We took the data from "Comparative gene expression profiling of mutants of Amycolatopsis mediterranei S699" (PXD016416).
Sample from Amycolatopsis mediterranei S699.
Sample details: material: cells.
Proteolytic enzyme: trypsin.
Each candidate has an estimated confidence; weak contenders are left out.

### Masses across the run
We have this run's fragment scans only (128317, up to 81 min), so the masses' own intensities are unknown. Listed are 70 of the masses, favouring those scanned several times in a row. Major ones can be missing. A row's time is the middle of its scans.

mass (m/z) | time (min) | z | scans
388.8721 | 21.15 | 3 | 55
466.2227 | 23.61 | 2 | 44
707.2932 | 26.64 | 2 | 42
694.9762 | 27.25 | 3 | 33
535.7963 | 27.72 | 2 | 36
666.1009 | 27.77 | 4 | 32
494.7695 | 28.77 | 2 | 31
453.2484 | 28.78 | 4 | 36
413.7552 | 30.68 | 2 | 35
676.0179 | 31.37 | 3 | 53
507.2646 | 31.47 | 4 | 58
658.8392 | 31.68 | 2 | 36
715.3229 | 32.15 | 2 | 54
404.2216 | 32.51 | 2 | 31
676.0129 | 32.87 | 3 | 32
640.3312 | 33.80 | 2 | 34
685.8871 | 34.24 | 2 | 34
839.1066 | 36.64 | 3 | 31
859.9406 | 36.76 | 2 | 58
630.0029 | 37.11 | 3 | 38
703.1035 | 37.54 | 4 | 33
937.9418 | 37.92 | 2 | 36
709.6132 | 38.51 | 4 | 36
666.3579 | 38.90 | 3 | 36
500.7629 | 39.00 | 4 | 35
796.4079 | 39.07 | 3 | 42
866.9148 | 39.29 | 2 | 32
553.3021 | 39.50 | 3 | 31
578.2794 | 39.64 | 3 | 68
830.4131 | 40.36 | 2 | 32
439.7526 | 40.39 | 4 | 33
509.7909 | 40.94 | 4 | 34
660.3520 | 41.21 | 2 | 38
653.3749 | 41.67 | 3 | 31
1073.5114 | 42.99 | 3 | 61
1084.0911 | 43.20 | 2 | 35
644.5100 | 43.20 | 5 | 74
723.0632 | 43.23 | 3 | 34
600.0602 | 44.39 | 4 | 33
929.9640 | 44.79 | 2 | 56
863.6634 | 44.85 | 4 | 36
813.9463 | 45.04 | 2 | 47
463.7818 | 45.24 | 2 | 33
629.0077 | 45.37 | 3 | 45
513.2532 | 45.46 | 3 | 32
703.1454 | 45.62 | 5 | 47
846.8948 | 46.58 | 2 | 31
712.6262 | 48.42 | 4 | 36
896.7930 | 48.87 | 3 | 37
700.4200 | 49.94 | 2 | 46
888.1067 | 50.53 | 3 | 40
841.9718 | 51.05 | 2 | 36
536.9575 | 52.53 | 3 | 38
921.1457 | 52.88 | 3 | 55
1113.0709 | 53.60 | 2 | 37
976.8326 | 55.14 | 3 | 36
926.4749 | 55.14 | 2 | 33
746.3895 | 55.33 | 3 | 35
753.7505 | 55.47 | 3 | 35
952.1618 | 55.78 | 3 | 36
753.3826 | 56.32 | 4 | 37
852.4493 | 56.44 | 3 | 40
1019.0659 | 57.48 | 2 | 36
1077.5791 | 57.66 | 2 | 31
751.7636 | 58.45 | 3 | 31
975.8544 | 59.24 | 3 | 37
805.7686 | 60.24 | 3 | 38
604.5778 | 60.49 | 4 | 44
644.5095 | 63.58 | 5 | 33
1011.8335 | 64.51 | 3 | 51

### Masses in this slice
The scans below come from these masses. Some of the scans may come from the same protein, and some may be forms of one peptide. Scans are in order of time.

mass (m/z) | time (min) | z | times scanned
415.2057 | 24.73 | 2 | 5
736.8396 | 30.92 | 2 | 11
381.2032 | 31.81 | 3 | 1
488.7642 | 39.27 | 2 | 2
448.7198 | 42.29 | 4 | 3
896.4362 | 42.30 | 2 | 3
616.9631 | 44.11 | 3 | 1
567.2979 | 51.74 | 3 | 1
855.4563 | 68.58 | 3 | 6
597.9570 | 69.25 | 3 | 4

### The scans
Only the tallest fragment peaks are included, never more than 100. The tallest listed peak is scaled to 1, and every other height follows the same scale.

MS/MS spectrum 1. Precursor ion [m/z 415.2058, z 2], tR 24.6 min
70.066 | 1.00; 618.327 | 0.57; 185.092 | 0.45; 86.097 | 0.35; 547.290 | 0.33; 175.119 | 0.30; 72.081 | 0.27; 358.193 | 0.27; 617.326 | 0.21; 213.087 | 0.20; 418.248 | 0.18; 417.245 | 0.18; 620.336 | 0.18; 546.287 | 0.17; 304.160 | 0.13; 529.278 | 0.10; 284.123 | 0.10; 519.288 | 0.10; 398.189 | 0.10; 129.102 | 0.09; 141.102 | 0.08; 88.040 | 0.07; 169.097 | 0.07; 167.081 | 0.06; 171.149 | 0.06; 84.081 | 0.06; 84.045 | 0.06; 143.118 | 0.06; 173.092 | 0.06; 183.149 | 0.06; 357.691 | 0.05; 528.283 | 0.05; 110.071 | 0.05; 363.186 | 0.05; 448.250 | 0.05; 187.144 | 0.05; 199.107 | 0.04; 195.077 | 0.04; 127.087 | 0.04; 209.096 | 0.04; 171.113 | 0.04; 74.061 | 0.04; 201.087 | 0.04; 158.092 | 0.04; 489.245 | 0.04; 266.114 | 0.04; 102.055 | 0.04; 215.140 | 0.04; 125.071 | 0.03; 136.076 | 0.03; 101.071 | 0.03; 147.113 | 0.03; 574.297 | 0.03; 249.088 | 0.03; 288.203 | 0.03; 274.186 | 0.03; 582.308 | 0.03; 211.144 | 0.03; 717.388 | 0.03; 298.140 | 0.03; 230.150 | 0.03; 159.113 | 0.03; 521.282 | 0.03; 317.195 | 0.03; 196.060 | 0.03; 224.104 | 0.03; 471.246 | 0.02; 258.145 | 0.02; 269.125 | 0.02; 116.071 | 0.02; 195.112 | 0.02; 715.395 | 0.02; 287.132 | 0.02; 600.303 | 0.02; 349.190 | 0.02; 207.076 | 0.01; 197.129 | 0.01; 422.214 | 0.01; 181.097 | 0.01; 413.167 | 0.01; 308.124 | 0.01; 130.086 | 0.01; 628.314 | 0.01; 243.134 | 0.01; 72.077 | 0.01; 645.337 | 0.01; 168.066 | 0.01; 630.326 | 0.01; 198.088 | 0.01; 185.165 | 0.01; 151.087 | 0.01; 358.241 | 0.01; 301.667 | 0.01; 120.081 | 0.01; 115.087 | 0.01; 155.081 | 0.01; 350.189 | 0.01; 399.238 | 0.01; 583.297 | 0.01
Candidate peptides:
1. DPAEIER 99%
Labelled peaks: 175.119: y1 | 304.160: y2 | 417.245: y3 | 546.287: y4 | 617.326: y5 | 357.691: y6++ | 213.087: b2 | 284.123: b3 | 413.167: b4 | 158.092: y1-NH3 | 287.132: y2-NH3 | 399.238: y3-H2O | 600.303: y5-NH3 | 195.077: b2-H2O | 266.114: b3-H2O | 88.040: a1 | 185.092: a2 | 141.102: internal PA-CO | 169.097: internal PA | 173.092: internal AE-CO | 201.087: internal AE | 215.140: internal EI-CO | 243.134: internal EI | 298.140: internal PAE | 70.066: imm. P | 84.045: imm. E-H2O | 86.097: imm. L/I | 102.055: imm. E
Probably co-isolated: LPTATATR [z=2] - 211.144: b2 | 448.250: y4 | 519.288: y5 | 620.336: y6 | 717.388: y7

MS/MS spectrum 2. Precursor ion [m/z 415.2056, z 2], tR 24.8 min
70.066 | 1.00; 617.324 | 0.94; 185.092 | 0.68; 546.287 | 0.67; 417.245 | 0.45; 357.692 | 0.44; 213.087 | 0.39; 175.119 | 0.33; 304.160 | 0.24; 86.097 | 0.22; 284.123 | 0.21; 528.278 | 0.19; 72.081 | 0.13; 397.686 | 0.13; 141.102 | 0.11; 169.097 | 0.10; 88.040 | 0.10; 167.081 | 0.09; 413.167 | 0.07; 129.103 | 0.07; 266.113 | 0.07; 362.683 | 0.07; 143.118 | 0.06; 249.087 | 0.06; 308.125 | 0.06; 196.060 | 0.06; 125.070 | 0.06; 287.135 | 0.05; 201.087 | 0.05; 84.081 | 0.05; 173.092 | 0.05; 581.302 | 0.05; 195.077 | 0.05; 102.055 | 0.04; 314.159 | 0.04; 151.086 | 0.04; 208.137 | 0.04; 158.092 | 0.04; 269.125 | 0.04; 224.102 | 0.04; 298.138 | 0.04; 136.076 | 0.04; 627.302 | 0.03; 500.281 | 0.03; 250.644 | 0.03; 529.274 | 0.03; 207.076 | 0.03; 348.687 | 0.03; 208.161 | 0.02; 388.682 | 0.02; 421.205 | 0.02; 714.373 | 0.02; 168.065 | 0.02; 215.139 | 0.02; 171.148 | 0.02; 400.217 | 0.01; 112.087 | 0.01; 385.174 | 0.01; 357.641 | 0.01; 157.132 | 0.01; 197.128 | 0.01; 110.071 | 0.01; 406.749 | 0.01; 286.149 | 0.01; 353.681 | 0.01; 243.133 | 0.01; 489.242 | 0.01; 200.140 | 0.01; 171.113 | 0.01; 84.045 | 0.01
Same precursor as scan 1 and at about the same time. The peaks in common include scan 1's b3, b4, y1, y2, y3, y4, y5 and y6++.
Candidate peptides:
1. DPAEIER 99%
Labelled peaks: 175.119: y1 | 304.160: y2 | 417.245: y3 | 546.287: y4 | 617.324: y5 | 714.373: y6 | 357.692: y6++ | 213.087: b2 | 284.123: b3 | 413.167: b4 | 158.092: y1-NH3 | 286.149: y2-H2O | 287.135: y2-NH3 | 400.217: y3-NH3 | 528.278: y4-H2O | 348.687: y6-H2O++ | 195.077: b2-H2O | 266.113: b3-H2O | 88.040: a1 | 185.092: a2 | 141.102: internal PA-CO | 169.097: internal PA | 173.092: internal AE-CO | 201.087: internal AE | 215.139: internal EI-CO | 243.133: internal EI | 298.138: internal PAE | 70.066: imm. P | 84.045: imm. E-H2O | 86.097: imm. L/I | 102.055: imm. E | 112.087: imm. R-NH3

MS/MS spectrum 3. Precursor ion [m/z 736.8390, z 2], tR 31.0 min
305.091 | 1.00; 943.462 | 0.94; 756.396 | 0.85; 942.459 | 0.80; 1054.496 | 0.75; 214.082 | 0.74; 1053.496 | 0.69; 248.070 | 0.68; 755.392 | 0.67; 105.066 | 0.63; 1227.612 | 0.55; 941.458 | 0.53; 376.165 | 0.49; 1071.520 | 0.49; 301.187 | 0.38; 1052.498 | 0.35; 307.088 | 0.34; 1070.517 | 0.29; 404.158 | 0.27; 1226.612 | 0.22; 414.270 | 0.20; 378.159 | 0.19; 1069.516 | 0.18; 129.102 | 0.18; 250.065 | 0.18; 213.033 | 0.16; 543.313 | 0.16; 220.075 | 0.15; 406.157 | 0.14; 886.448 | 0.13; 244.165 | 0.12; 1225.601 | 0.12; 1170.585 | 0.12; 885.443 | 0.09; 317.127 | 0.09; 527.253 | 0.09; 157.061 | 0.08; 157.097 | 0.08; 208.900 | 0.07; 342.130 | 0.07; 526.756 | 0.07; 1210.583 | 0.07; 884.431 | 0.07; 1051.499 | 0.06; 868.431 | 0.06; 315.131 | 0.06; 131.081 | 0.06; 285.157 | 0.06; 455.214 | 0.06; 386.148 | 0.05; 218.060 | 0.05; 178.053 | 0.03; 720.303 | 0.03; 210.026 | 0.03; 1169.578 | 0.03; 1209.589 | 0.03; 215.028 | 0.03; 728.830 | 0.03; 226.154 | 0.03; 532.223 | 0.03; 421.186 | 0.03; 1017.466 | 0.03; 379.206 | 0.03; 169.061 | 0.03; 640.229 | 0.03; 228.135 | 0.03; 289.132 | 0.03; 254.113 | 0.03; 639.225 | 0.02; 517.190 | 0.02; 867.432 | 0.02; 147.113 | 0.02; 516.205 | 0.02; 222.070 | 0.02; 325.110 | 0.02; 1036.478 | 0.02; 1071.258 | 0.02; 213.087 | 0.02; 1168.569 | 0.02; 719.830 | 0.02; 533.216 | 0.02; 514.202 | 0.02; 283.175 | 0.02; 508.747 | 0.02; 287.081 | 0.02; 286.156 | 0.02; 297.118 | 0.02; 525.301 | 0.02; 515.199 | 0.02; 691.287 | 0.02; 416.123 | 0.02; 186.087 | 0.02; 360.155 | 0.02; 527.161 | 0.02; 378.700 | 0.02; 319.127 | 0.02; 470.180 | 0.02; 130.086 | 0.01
Candidate peptides:
1. SC(cam)GVQGEPDELGPK 99%
Labelled peaks: 147.113: y1 | 244.165: y2 | 301.187: y3 | 414.270: y4 | 543.313: y5 | 755.392: y7 | 884.431: y8 | 941.458: y9 | 1069.516: y10 | 1225.601: y12 | 248.070: b2 | 305.091: b3 | 404.158: b4 | 532.223: b5 | 129.102: y1-H2O | 130.086: y1-NH3 | 226.154: y2-H2O | 283.175: y3-H2O | 525.301: y5-H2O | 1051.499: y10-H2O | 287.081: b3-H2O | 386.148: b4-H2O | 514.202: b5-H2O | 220.075: a2 | 376.165: a4 | 285.157: internal GVQ | 297.118: internal QGE-H2O | 315.131: internal QGE | 317.127: internal C(cam)GV | 342.130: internal EPD | 455.214: internal PDEL

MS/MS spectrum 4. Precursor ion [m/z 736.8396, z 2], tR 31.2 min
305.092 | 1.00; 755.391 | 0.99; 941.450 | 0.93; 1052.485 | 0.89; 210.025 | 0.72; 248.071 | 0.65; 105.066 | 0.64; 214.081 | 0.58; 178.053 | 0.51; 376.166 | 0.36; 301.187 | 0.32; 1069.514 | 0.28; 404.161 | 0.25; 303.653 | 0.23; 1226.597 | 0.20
Same precursor as scan 3 and at about the same time. Shared peaks include that scan's b2, b3, b4, y3, y7, y9 and y10.
Candidate peptides:
1. SC(cam)GVQGEPDELGPK 90%
Labelled peaks: 301.187: y3 | 755.391: y7 | 941.450: y9 | 1069.514: y10 | 248.071: b2 | 305.092: b3 | 404.161: b4 | 1052.485: y10-NH3 | 376.166: a4

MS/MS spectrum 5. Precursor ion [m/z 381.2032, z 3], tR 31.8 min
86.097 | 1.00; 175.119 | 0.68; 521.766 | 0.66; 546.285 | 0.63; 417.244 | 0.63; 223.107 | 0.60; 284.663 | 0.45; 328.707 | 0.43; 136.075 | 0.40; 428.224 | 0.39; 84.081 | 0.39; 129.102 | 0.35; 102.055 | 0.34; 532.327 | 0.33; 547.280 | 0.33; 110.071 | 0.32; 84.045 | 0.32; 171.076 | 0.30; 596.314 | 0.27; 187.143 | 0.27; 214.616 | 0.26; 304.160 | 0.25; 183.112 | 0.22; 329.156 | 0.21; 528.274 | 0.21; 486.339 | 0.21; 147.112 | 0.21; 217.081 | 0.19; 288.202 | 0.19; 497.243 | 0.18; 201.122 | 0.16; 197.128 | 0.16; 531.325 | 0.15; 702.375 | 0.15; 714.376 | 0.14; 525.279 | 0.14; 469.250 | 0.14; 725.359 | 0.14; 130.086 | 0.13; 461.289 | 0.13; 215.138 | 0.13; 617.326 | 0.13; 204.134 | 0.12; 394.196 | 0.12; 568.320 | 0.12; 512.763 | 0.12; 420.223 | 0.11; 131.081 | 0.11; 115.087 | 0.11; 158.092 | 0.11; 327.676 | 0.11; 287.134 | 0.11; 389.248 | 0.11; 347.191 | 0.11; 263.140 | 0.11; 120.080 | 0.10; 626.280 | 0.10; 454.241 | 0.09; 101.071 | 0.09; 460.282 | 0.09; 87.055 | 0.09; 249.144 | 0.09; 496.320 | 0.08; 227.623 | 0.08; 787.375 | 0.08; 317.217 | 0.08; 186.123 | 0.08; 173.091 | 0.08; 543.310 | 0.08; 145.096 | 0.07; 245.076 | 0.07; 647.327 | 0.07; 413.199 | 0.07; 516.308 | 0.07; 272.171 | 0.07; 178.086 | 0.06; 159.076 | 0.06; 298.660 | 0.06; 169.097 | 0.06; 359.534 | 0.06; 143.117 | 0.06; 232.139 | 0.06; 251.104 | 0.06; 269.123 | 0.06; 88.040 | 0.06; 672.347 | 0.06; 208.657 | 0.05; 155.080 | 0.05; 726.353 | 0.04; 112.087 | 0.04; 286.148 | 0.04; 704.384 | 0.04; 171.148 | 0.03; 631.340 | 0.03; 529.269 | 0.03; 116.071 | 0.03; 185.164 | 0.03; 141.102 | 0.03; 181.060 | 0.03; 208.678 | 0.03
Against scan 1, this peptide measures about 312.19 Da heavier. Shared peaks include that scan's y1, y2, y3, y4 and y5. Shifted by that mass: that scan's b2 to 525.279 (b5 here), b3 to 596.314 (b6 here), b4 to 725.359 (b7 here).
Candidate peptides:
1. VGRDPAEIER 99%
Labelled peaks: 175.119: y1 | 304.160: y2 | 417.244: y3 | 546.285: y4 | 617.326: y5 | 714.376: y6 | 521.766: y9++ | 428.224: b4 | 214.616: b4++ | 525.279: b5 | 263.140: b5++ | 596.314: b6 | 298.660: b6++ | 725.359: b7 | 158.092: y1-NH3 | 286.148: y2-H2O | 287.134: y2-NH3 | 528.274: y4-H2O | 512.763: y9-H2O++ | 129.102: a2 | 568.320: a6 | 329.156: internal GRD | 84.045: imm. E-H2O | 86.097: imm. L/I | 88.040: imm. D | 102.055: imm. E | 112.087: imm. R-NH3

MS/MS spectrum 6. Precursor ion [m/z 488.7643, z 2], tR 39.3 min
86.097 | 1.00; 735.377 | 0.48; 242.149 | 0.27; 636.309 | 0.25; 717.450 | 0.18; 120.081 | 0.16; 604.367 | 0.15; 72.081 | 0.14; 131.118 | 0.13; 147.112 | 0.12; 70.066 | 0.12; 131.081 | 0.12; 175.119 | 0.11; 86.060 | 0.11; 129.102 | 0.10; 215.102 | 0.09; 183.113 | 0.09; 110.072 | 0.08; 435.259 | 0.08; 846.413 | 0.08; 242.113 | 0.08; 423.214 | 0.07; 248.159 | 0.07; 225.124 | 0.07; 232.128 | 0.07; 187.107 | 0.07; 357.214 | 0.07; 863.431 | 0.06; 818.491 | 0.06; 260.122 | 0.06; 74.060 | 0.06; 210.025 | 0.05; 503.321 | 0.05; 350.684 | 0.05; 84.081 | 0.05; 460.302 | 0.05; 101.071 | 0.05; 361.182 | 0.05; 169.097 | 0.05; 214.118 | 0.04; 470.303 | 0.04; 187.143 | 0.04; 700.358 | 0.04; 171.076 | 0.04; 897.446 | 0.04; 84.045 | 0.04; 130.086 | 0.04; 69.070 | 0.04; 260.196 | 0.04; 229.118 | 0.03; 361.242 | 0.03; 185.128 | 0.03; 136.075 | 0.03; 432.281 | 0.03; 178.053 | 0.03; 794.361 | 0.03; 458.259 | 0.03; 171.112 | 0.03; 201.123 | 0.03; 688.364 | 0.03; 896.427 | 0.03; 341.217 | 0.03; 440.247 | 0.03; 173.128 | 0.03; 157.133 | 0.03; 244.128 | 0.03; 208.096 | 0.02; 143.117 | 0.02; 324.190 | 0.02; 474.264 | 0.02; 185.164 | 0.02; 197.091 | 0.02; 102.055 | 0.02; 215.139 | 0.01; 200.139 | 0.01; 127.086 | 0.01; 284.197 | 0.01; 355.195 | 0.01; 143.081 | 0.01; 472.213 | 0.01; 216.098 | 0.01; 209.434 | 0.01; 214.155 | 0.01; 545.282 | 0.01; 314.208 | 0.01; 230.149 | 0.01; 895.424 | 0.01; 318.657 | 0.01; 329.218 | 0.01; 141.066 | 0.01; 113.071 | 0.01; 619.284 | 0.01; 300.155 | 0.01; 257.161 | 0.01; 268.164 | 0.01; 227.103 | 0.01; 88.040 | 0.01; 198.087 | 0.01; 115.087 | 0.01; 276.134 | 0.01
Candidate peptides:
1. LGAVFAEGGR 98%
Labelled peaks: 175.119: y1 | 636.309: y6 | 318.657: y6++ | 735.377: y7 | 863.431: y9 | 171.112: b2 | 242.149: b3 | 341.217: b4 | 688.364: b7 | 472.213: y5-NH3 | 619.284: y6-NH3 | 846.413: y9-NH3 | 423.214: y9-H2O++ | 143.117: a2 | 214.155: a3 | 72.081: imm. V | 84.045: imm. E-H2O | 86.097: imm. L/I | 102.055: imm. E | 120.081: imm. F

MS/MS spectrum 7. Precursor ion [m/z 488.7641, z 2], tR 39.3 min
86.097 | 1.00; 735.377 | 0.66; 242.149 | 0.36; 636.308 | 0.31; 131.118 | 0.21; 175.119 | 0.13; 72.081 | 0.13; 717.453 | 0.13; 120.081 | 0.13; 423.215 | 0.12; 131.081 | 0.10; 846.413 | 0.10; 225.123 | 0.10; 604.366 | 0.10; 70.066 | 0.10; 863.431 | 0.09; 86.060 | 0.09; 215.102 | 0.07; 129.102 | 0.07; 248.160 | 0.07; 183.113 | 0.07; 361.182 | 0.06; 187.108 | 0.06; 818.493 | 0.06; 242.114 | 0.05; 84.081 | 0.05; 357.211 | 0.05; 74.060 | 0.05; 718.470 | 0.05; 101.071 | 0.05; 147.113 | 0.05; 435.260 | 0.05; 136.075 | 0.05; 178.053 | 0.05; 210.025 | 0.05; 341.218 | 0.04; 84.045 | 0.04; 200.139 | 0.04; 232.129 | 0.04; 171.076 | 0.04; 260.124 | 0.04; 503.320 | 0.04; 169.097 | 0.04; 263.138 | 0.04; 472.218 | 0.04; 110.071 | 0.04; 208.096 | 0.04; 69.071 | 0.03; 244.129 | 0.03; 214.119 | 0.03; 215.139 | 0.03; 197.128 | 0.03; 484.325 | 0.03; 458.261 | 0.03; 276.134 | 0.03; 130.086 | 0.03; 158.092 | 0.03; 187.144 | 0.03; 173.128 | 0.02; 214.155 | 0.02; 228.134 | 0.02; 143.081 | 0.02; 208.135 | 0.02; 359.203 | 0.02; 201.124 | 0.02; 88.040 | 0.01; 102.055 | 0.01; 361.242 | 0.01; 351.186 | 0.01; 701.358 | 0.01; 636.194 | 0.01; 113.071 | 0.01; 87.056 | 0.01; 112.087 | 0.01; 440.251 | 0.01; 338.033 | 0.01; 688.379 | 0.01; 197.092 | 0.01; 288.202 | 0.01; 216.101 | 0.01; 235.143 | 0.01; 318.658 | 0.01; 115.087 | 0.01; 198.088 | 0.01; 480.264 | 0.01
The same precursor as scan 6 and at about the same time. The peaks in common include that scan's b3, b4, y1, y6, y6++, y7 and y9.
Candidate peptides:
1. LGAVFAEGGR 95%
Labelled peaks: 175.119: y1 | 636.308: y6 | 318.658: y6++ | 735.377: y7 | 863.431: y9 | 242.149: b3 | 341.218: b4 | 158.092: y1-NH3 | 472.218: y5-NH3 | 846.413: y9-NH3 | 423.215: y9-H2O++ | 214.155: a3 | 228.134: internal GAV | 72.081: imm. V | 84.045: imm. E-H2O | 86.097: imm. L/I | 102.055: imm. E | 112.087: imm. R-NH3 | 120.081: imm. F

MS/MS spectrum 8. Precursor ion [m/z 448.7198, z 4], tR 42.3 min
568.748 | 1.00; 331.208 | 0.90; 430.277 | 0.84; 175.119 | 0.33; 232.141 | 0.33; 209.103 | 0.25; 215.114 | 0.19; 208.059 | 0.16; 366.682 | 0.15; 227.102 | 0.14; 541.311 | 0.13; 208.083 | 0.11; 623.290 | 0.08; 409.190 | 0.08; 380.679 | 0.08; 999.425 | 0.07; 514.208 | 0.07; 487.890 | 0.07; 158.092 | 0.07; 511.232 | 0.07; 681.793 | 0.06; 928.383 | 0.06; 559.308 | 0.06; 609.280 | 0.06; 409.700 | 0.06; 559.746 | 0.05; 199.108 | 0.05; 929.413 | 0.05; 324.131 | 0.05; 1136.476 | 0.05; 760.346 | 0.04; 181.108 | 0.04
Candidate peptides:
1. HADIWHGFGDPEVVGR 99%
Labelled peaks: 175.119: y1 | 232.141: y2 | 331.208: y3 | 430.277: y4 | 209.103: b2 | 324.131: b3 | 623.290: b5 | 760.346: b6 | 380.679: b6++ | 409.190: b7++ | 511.232: b9++ | 1136.476: b10 | 568.748: b10++ | 681.793: b12++ | 487.890: b13+++ | 158.092: y1-NH3 | 215.114: y2-NH3 | 541.311: y5-H2O | 559.746: b10-H2O++ | 181.108: a2 | 199.108: internal PE-CO | 227.102: internal PE

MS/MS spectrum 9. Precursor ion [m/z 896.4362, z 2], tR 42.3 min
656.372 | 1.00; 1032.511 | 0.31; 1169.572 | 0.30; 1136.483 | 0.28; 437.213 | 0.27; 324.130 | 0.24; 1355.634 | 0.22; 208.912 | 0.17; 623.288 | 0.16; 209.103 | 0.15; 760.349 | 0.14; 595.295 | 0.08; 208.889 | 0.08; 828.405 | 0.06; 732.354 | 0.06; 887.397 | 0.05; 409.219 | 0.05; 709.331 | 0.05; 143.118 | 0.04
Same neutral mass as scan 8, at another charge and at about the same time. Shared peaks include that scan's b2, b3, b5, b6 and b10.
Candidate peptides:
1. HADIWHGFGDPEVVGR 90%
Labelled peaks: 656.372: y6 | 828.405: y8 | 1032.511: y10 | 1169.572: y11 | 1355.634: y12 | 209.103: b2 | 324.130: b3 | 437.213: b4 | 623.288: b5 | 760.349: b6 | 1136.483: b10 | 409.219: a4 | 595.295: a5 | 732.354: a6

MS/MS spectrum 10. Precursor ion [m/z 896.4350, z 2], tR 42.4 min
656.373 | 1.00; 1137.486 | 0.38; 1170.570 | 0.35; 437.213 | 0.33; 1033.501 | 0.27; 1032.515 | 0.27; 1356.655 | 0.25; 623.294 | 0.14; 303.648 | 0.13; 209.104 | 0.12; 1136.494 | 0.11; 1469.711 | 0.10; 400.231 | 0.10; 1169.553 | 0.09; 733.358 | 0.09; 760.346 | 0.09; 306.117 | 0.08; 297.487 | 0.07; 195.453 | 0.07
Same precursor as scan 9 and at about the same time. Recurring here: scan 9's b2, b4, b5, b6, b10, y6, y10 and y11.
Candidate peptides:
1. HADIWHGFGDPEVVGR 90%
Labelled peaks: 656.373: y6 | 1032.515: y10 | 1169.553: y11 | 209.104: b2 | 437.213: b4 | 623.294: b5 | 760.346: b6 | 1136.494: b10 | 306.117: b3-H2O

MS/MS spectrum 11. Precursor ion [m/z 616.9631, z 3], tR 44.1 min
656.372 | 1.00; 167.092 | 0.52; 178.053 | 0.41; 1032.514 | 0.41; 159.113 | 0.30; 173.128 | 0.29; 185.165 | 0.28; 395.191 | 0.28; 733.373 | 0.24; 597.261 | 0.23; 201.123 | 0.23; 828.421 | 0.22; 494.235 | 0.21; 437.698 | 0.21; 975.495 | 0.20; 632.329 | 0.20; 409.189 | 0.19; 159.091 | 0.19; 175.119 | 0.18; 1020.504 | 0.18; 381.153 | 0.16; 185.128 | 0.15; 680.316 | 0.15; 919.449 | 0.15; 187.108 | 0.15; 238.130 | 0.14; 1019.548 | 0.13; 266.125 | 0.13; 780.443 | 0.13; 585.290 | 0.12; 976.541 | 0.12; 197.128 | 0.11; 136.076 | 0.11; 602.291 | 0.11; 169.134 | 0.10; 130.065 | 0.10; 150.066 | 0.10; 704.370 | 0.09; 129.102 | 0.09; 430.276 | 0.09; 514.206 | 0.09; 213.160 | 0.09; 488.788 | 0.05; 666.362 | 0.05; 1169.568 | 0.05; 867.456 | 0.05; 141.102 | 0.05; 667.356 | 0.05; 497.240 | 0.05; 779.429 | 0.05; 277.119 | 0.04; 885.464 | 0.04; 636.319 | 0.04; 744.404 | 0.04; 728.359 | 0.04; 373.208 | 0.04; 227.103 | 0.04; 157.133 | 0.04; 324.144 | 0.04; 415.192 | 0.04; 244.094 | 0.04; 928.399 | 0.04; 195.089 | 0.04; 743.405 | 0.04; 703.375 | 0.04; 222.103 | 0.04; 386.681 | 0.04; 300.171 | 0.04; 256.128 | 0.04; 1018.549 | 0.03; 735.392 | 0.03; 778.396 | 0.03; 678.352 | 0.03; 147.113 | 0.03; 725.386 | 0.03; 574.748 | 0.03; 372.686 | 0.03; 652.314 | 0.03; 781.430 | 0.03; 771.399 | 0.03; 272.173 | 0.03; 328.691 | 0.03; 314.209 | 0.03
Relative to scan 9, this peptide measures about 57.01 Da heavier. Shared peaks include that scan's y6, y8, y10 and y11.
Candidate peptides:
1. H(cam)ADIWHGFGDPEVVGR 55%
2. (cam)-HADIWHGFGDPEVVGR 35%
Same sequence; the site is what is uncertain.
Labelled peaks for the first candidate: 175.119: y1 | 430.276: y4 | 656.372: y6 | 328.691: y6++ | 771.399: y7 | 828.421: y8 | 975.495: y9 | 1032.514: y10 | 1169.568: y11 | 585.290: y11++ | 266.125: b2 | 381.153: b3 | 494.235: b4 | 680.316: b5 | 409.189: b6++ | 437.698: b7++ | 597.261: b10++ | 167.092: a1 | 238.130: a2 | 195.089: internal HG | 227.103: internal PE | 300.171: internal IW | 324.144: internal WH | 159.091: imm. W

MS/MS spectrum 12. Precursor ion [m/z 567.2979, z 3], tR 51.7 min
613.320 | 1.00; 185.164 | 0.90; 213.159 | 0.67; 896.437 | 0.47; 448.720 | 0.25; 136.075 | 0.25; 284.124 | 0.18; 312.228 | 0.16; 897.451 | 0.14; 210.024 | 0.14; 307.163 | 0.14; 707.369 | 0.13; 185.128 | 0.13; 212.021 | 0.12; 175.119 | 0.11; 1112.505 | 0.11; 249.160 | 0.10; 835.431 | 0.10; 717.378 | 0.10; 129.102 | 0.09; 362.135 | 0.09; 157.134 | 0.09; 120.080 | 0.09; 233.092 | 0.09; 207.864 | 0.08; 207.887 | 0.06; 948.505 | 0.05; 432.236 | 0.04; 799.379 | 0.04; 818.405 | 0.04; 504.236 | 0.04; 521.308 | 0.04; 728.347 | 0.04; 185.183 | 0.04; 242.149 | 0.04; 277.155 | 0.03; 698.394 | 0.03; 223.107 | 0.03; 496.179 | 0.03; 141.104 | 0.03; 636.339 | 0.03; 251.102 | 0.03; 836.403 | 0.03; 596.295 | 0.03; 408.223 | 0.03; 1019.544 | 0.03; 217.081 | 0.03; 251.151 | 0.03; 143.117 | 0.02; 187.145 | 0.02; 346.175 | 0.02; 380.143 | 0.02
Candidate peptides:
1. LVVLYSEPADPGHFR 99%
Labelled peaks: 175.119: y1 | 613.320: y5 | 307.163: y5++ | 728.347: y6 | 799.379: y7 | 896.437: y8 | 448.720: y8++ | 1112.505: y10 | 213.159: b2 | 312.228: b3 | 596.295: y5-NH3 | 504.236: y9-H2O++ | 185.164: a2 | 217.081: internal SE | 223.107: internal YS-CO | 233.092: internal YS-H2O | 249.160: internal LY-CO | 251.102: internal YS | 277.155: internal LY | 284.124: internal PAD | 362.135: internal YSE-H2O | 380.143: internal YSE | 120.080: imm. F | 136.075: imm. Y

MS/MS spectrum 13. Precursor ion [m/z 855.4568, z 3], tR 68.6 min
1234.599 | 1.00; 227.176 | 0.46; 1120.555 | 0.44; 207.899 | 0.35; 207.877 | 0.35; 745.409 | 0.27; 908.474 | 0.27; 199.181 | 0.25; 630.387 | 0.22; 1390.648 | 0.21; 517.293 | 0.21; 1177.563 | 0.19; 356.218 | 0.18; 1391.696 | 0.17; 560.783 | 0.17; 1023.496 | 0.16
Candidate peptides:
1. LLELGVTTFTVGVGGPDYDLGALEK 90%
Labelled peaks: 517.293: y5 | 630.387: y6 | 745.409: y7 | 908.474: y8 | 1023.496: y9 | 1120.555: y10 | 560.783: y10++ | 1177.563: y11 | 1234.599: y12 | 227.176: b2 | 356.218: b3 | 199.181: a2

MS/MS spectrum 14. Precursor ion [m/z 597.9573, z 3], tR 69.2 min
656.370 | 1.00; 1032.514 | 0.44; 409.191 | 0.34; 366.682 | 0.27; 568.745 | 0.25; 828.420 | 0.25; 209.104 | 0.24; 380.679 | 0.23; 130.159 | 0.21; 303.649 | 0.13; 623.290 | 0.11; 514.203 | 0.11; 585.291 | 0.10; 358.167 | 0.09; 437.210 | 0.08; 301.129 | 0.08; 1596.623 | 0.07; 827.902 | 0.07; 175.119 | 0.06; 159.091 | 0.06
The same neutral mass as scan 8, at another charge, but 27 min later. Recurring here: that scan's b2, b5, b6++, b7++, b10++ and y1.
Candidate peptides:
1. HADIWHGFGDPEVVGR 99%
Labelled peaks: 175.119: y1 | 656.370: y6 | 828.420: y8 | 1032.514: y10 | 585.291: y11++ | 827.902: y15++ | 209.104: b2 | 437.210: b4 | 623.290: b5 | 380.679: b6++ | 409.191: b7++ | 568.745: b10++ | 159.091: imm. W

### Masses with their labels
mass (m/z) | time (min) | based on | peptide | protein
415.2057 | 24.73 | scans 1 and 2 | DPAEIER | Luciferase-like domain-containing protein (A0A9R0NUG8)
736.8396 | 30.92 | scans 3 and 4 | SC(cam)GVQGEPDELGPK | Luciferase-like domain-containing protein (A0A9R0NUG8)
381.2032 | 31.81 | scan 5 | VGRDPAEIER | Luciferase-like domain-containing protein (A0A9R0NUG8)
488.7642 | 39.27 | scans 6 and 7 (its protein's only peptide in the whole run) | LGAVFAEGGR | TPR repeat-containing protein (A0A9R0UD93) (rests on one peptide)
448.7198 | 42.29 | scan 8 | HADIWHGFGDPEVVGR | Luciferase-like domain-containing protein (A0A9R0NUG8)
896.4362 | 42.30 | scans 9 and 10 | HADIWHGFGDPEVVGR | Luciferase-like domain-containing protein (A0A9R0NUG8)
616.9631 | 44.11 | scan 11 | H(cam)ADIWHGFGDPEVVGR (site uncertain) | Luciferase-like domain-containing protein (A0A9R0NUG8)
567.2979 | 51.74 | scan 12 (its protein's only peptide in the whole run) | LVVLYSEPADPGHFR | Ethyl tert-butyl ether degradation EthD (A0A9R0P6Y7) (rests on one peptide)
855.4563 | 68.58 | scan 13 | LLELGVTTFTVGVGGPDYDLGALEK | Luciferase-like domain-containing protein (A0A9R0NUG8)
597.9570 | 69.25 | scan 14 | HADIWHGFGDPEVVGR | Luciferase-like domain-containing protein (A0A9R0NUG8)

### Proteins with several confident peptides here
- Scans 1, 2, 3, 4, 5, 8, 9, 10, 11, 13 and 14: 5 peptides of Luciferase-like domain-containing protein (RAM_11815, A0A9R0NUG8). These scans cover residues 174-189 and 201-249 of its 259 residues.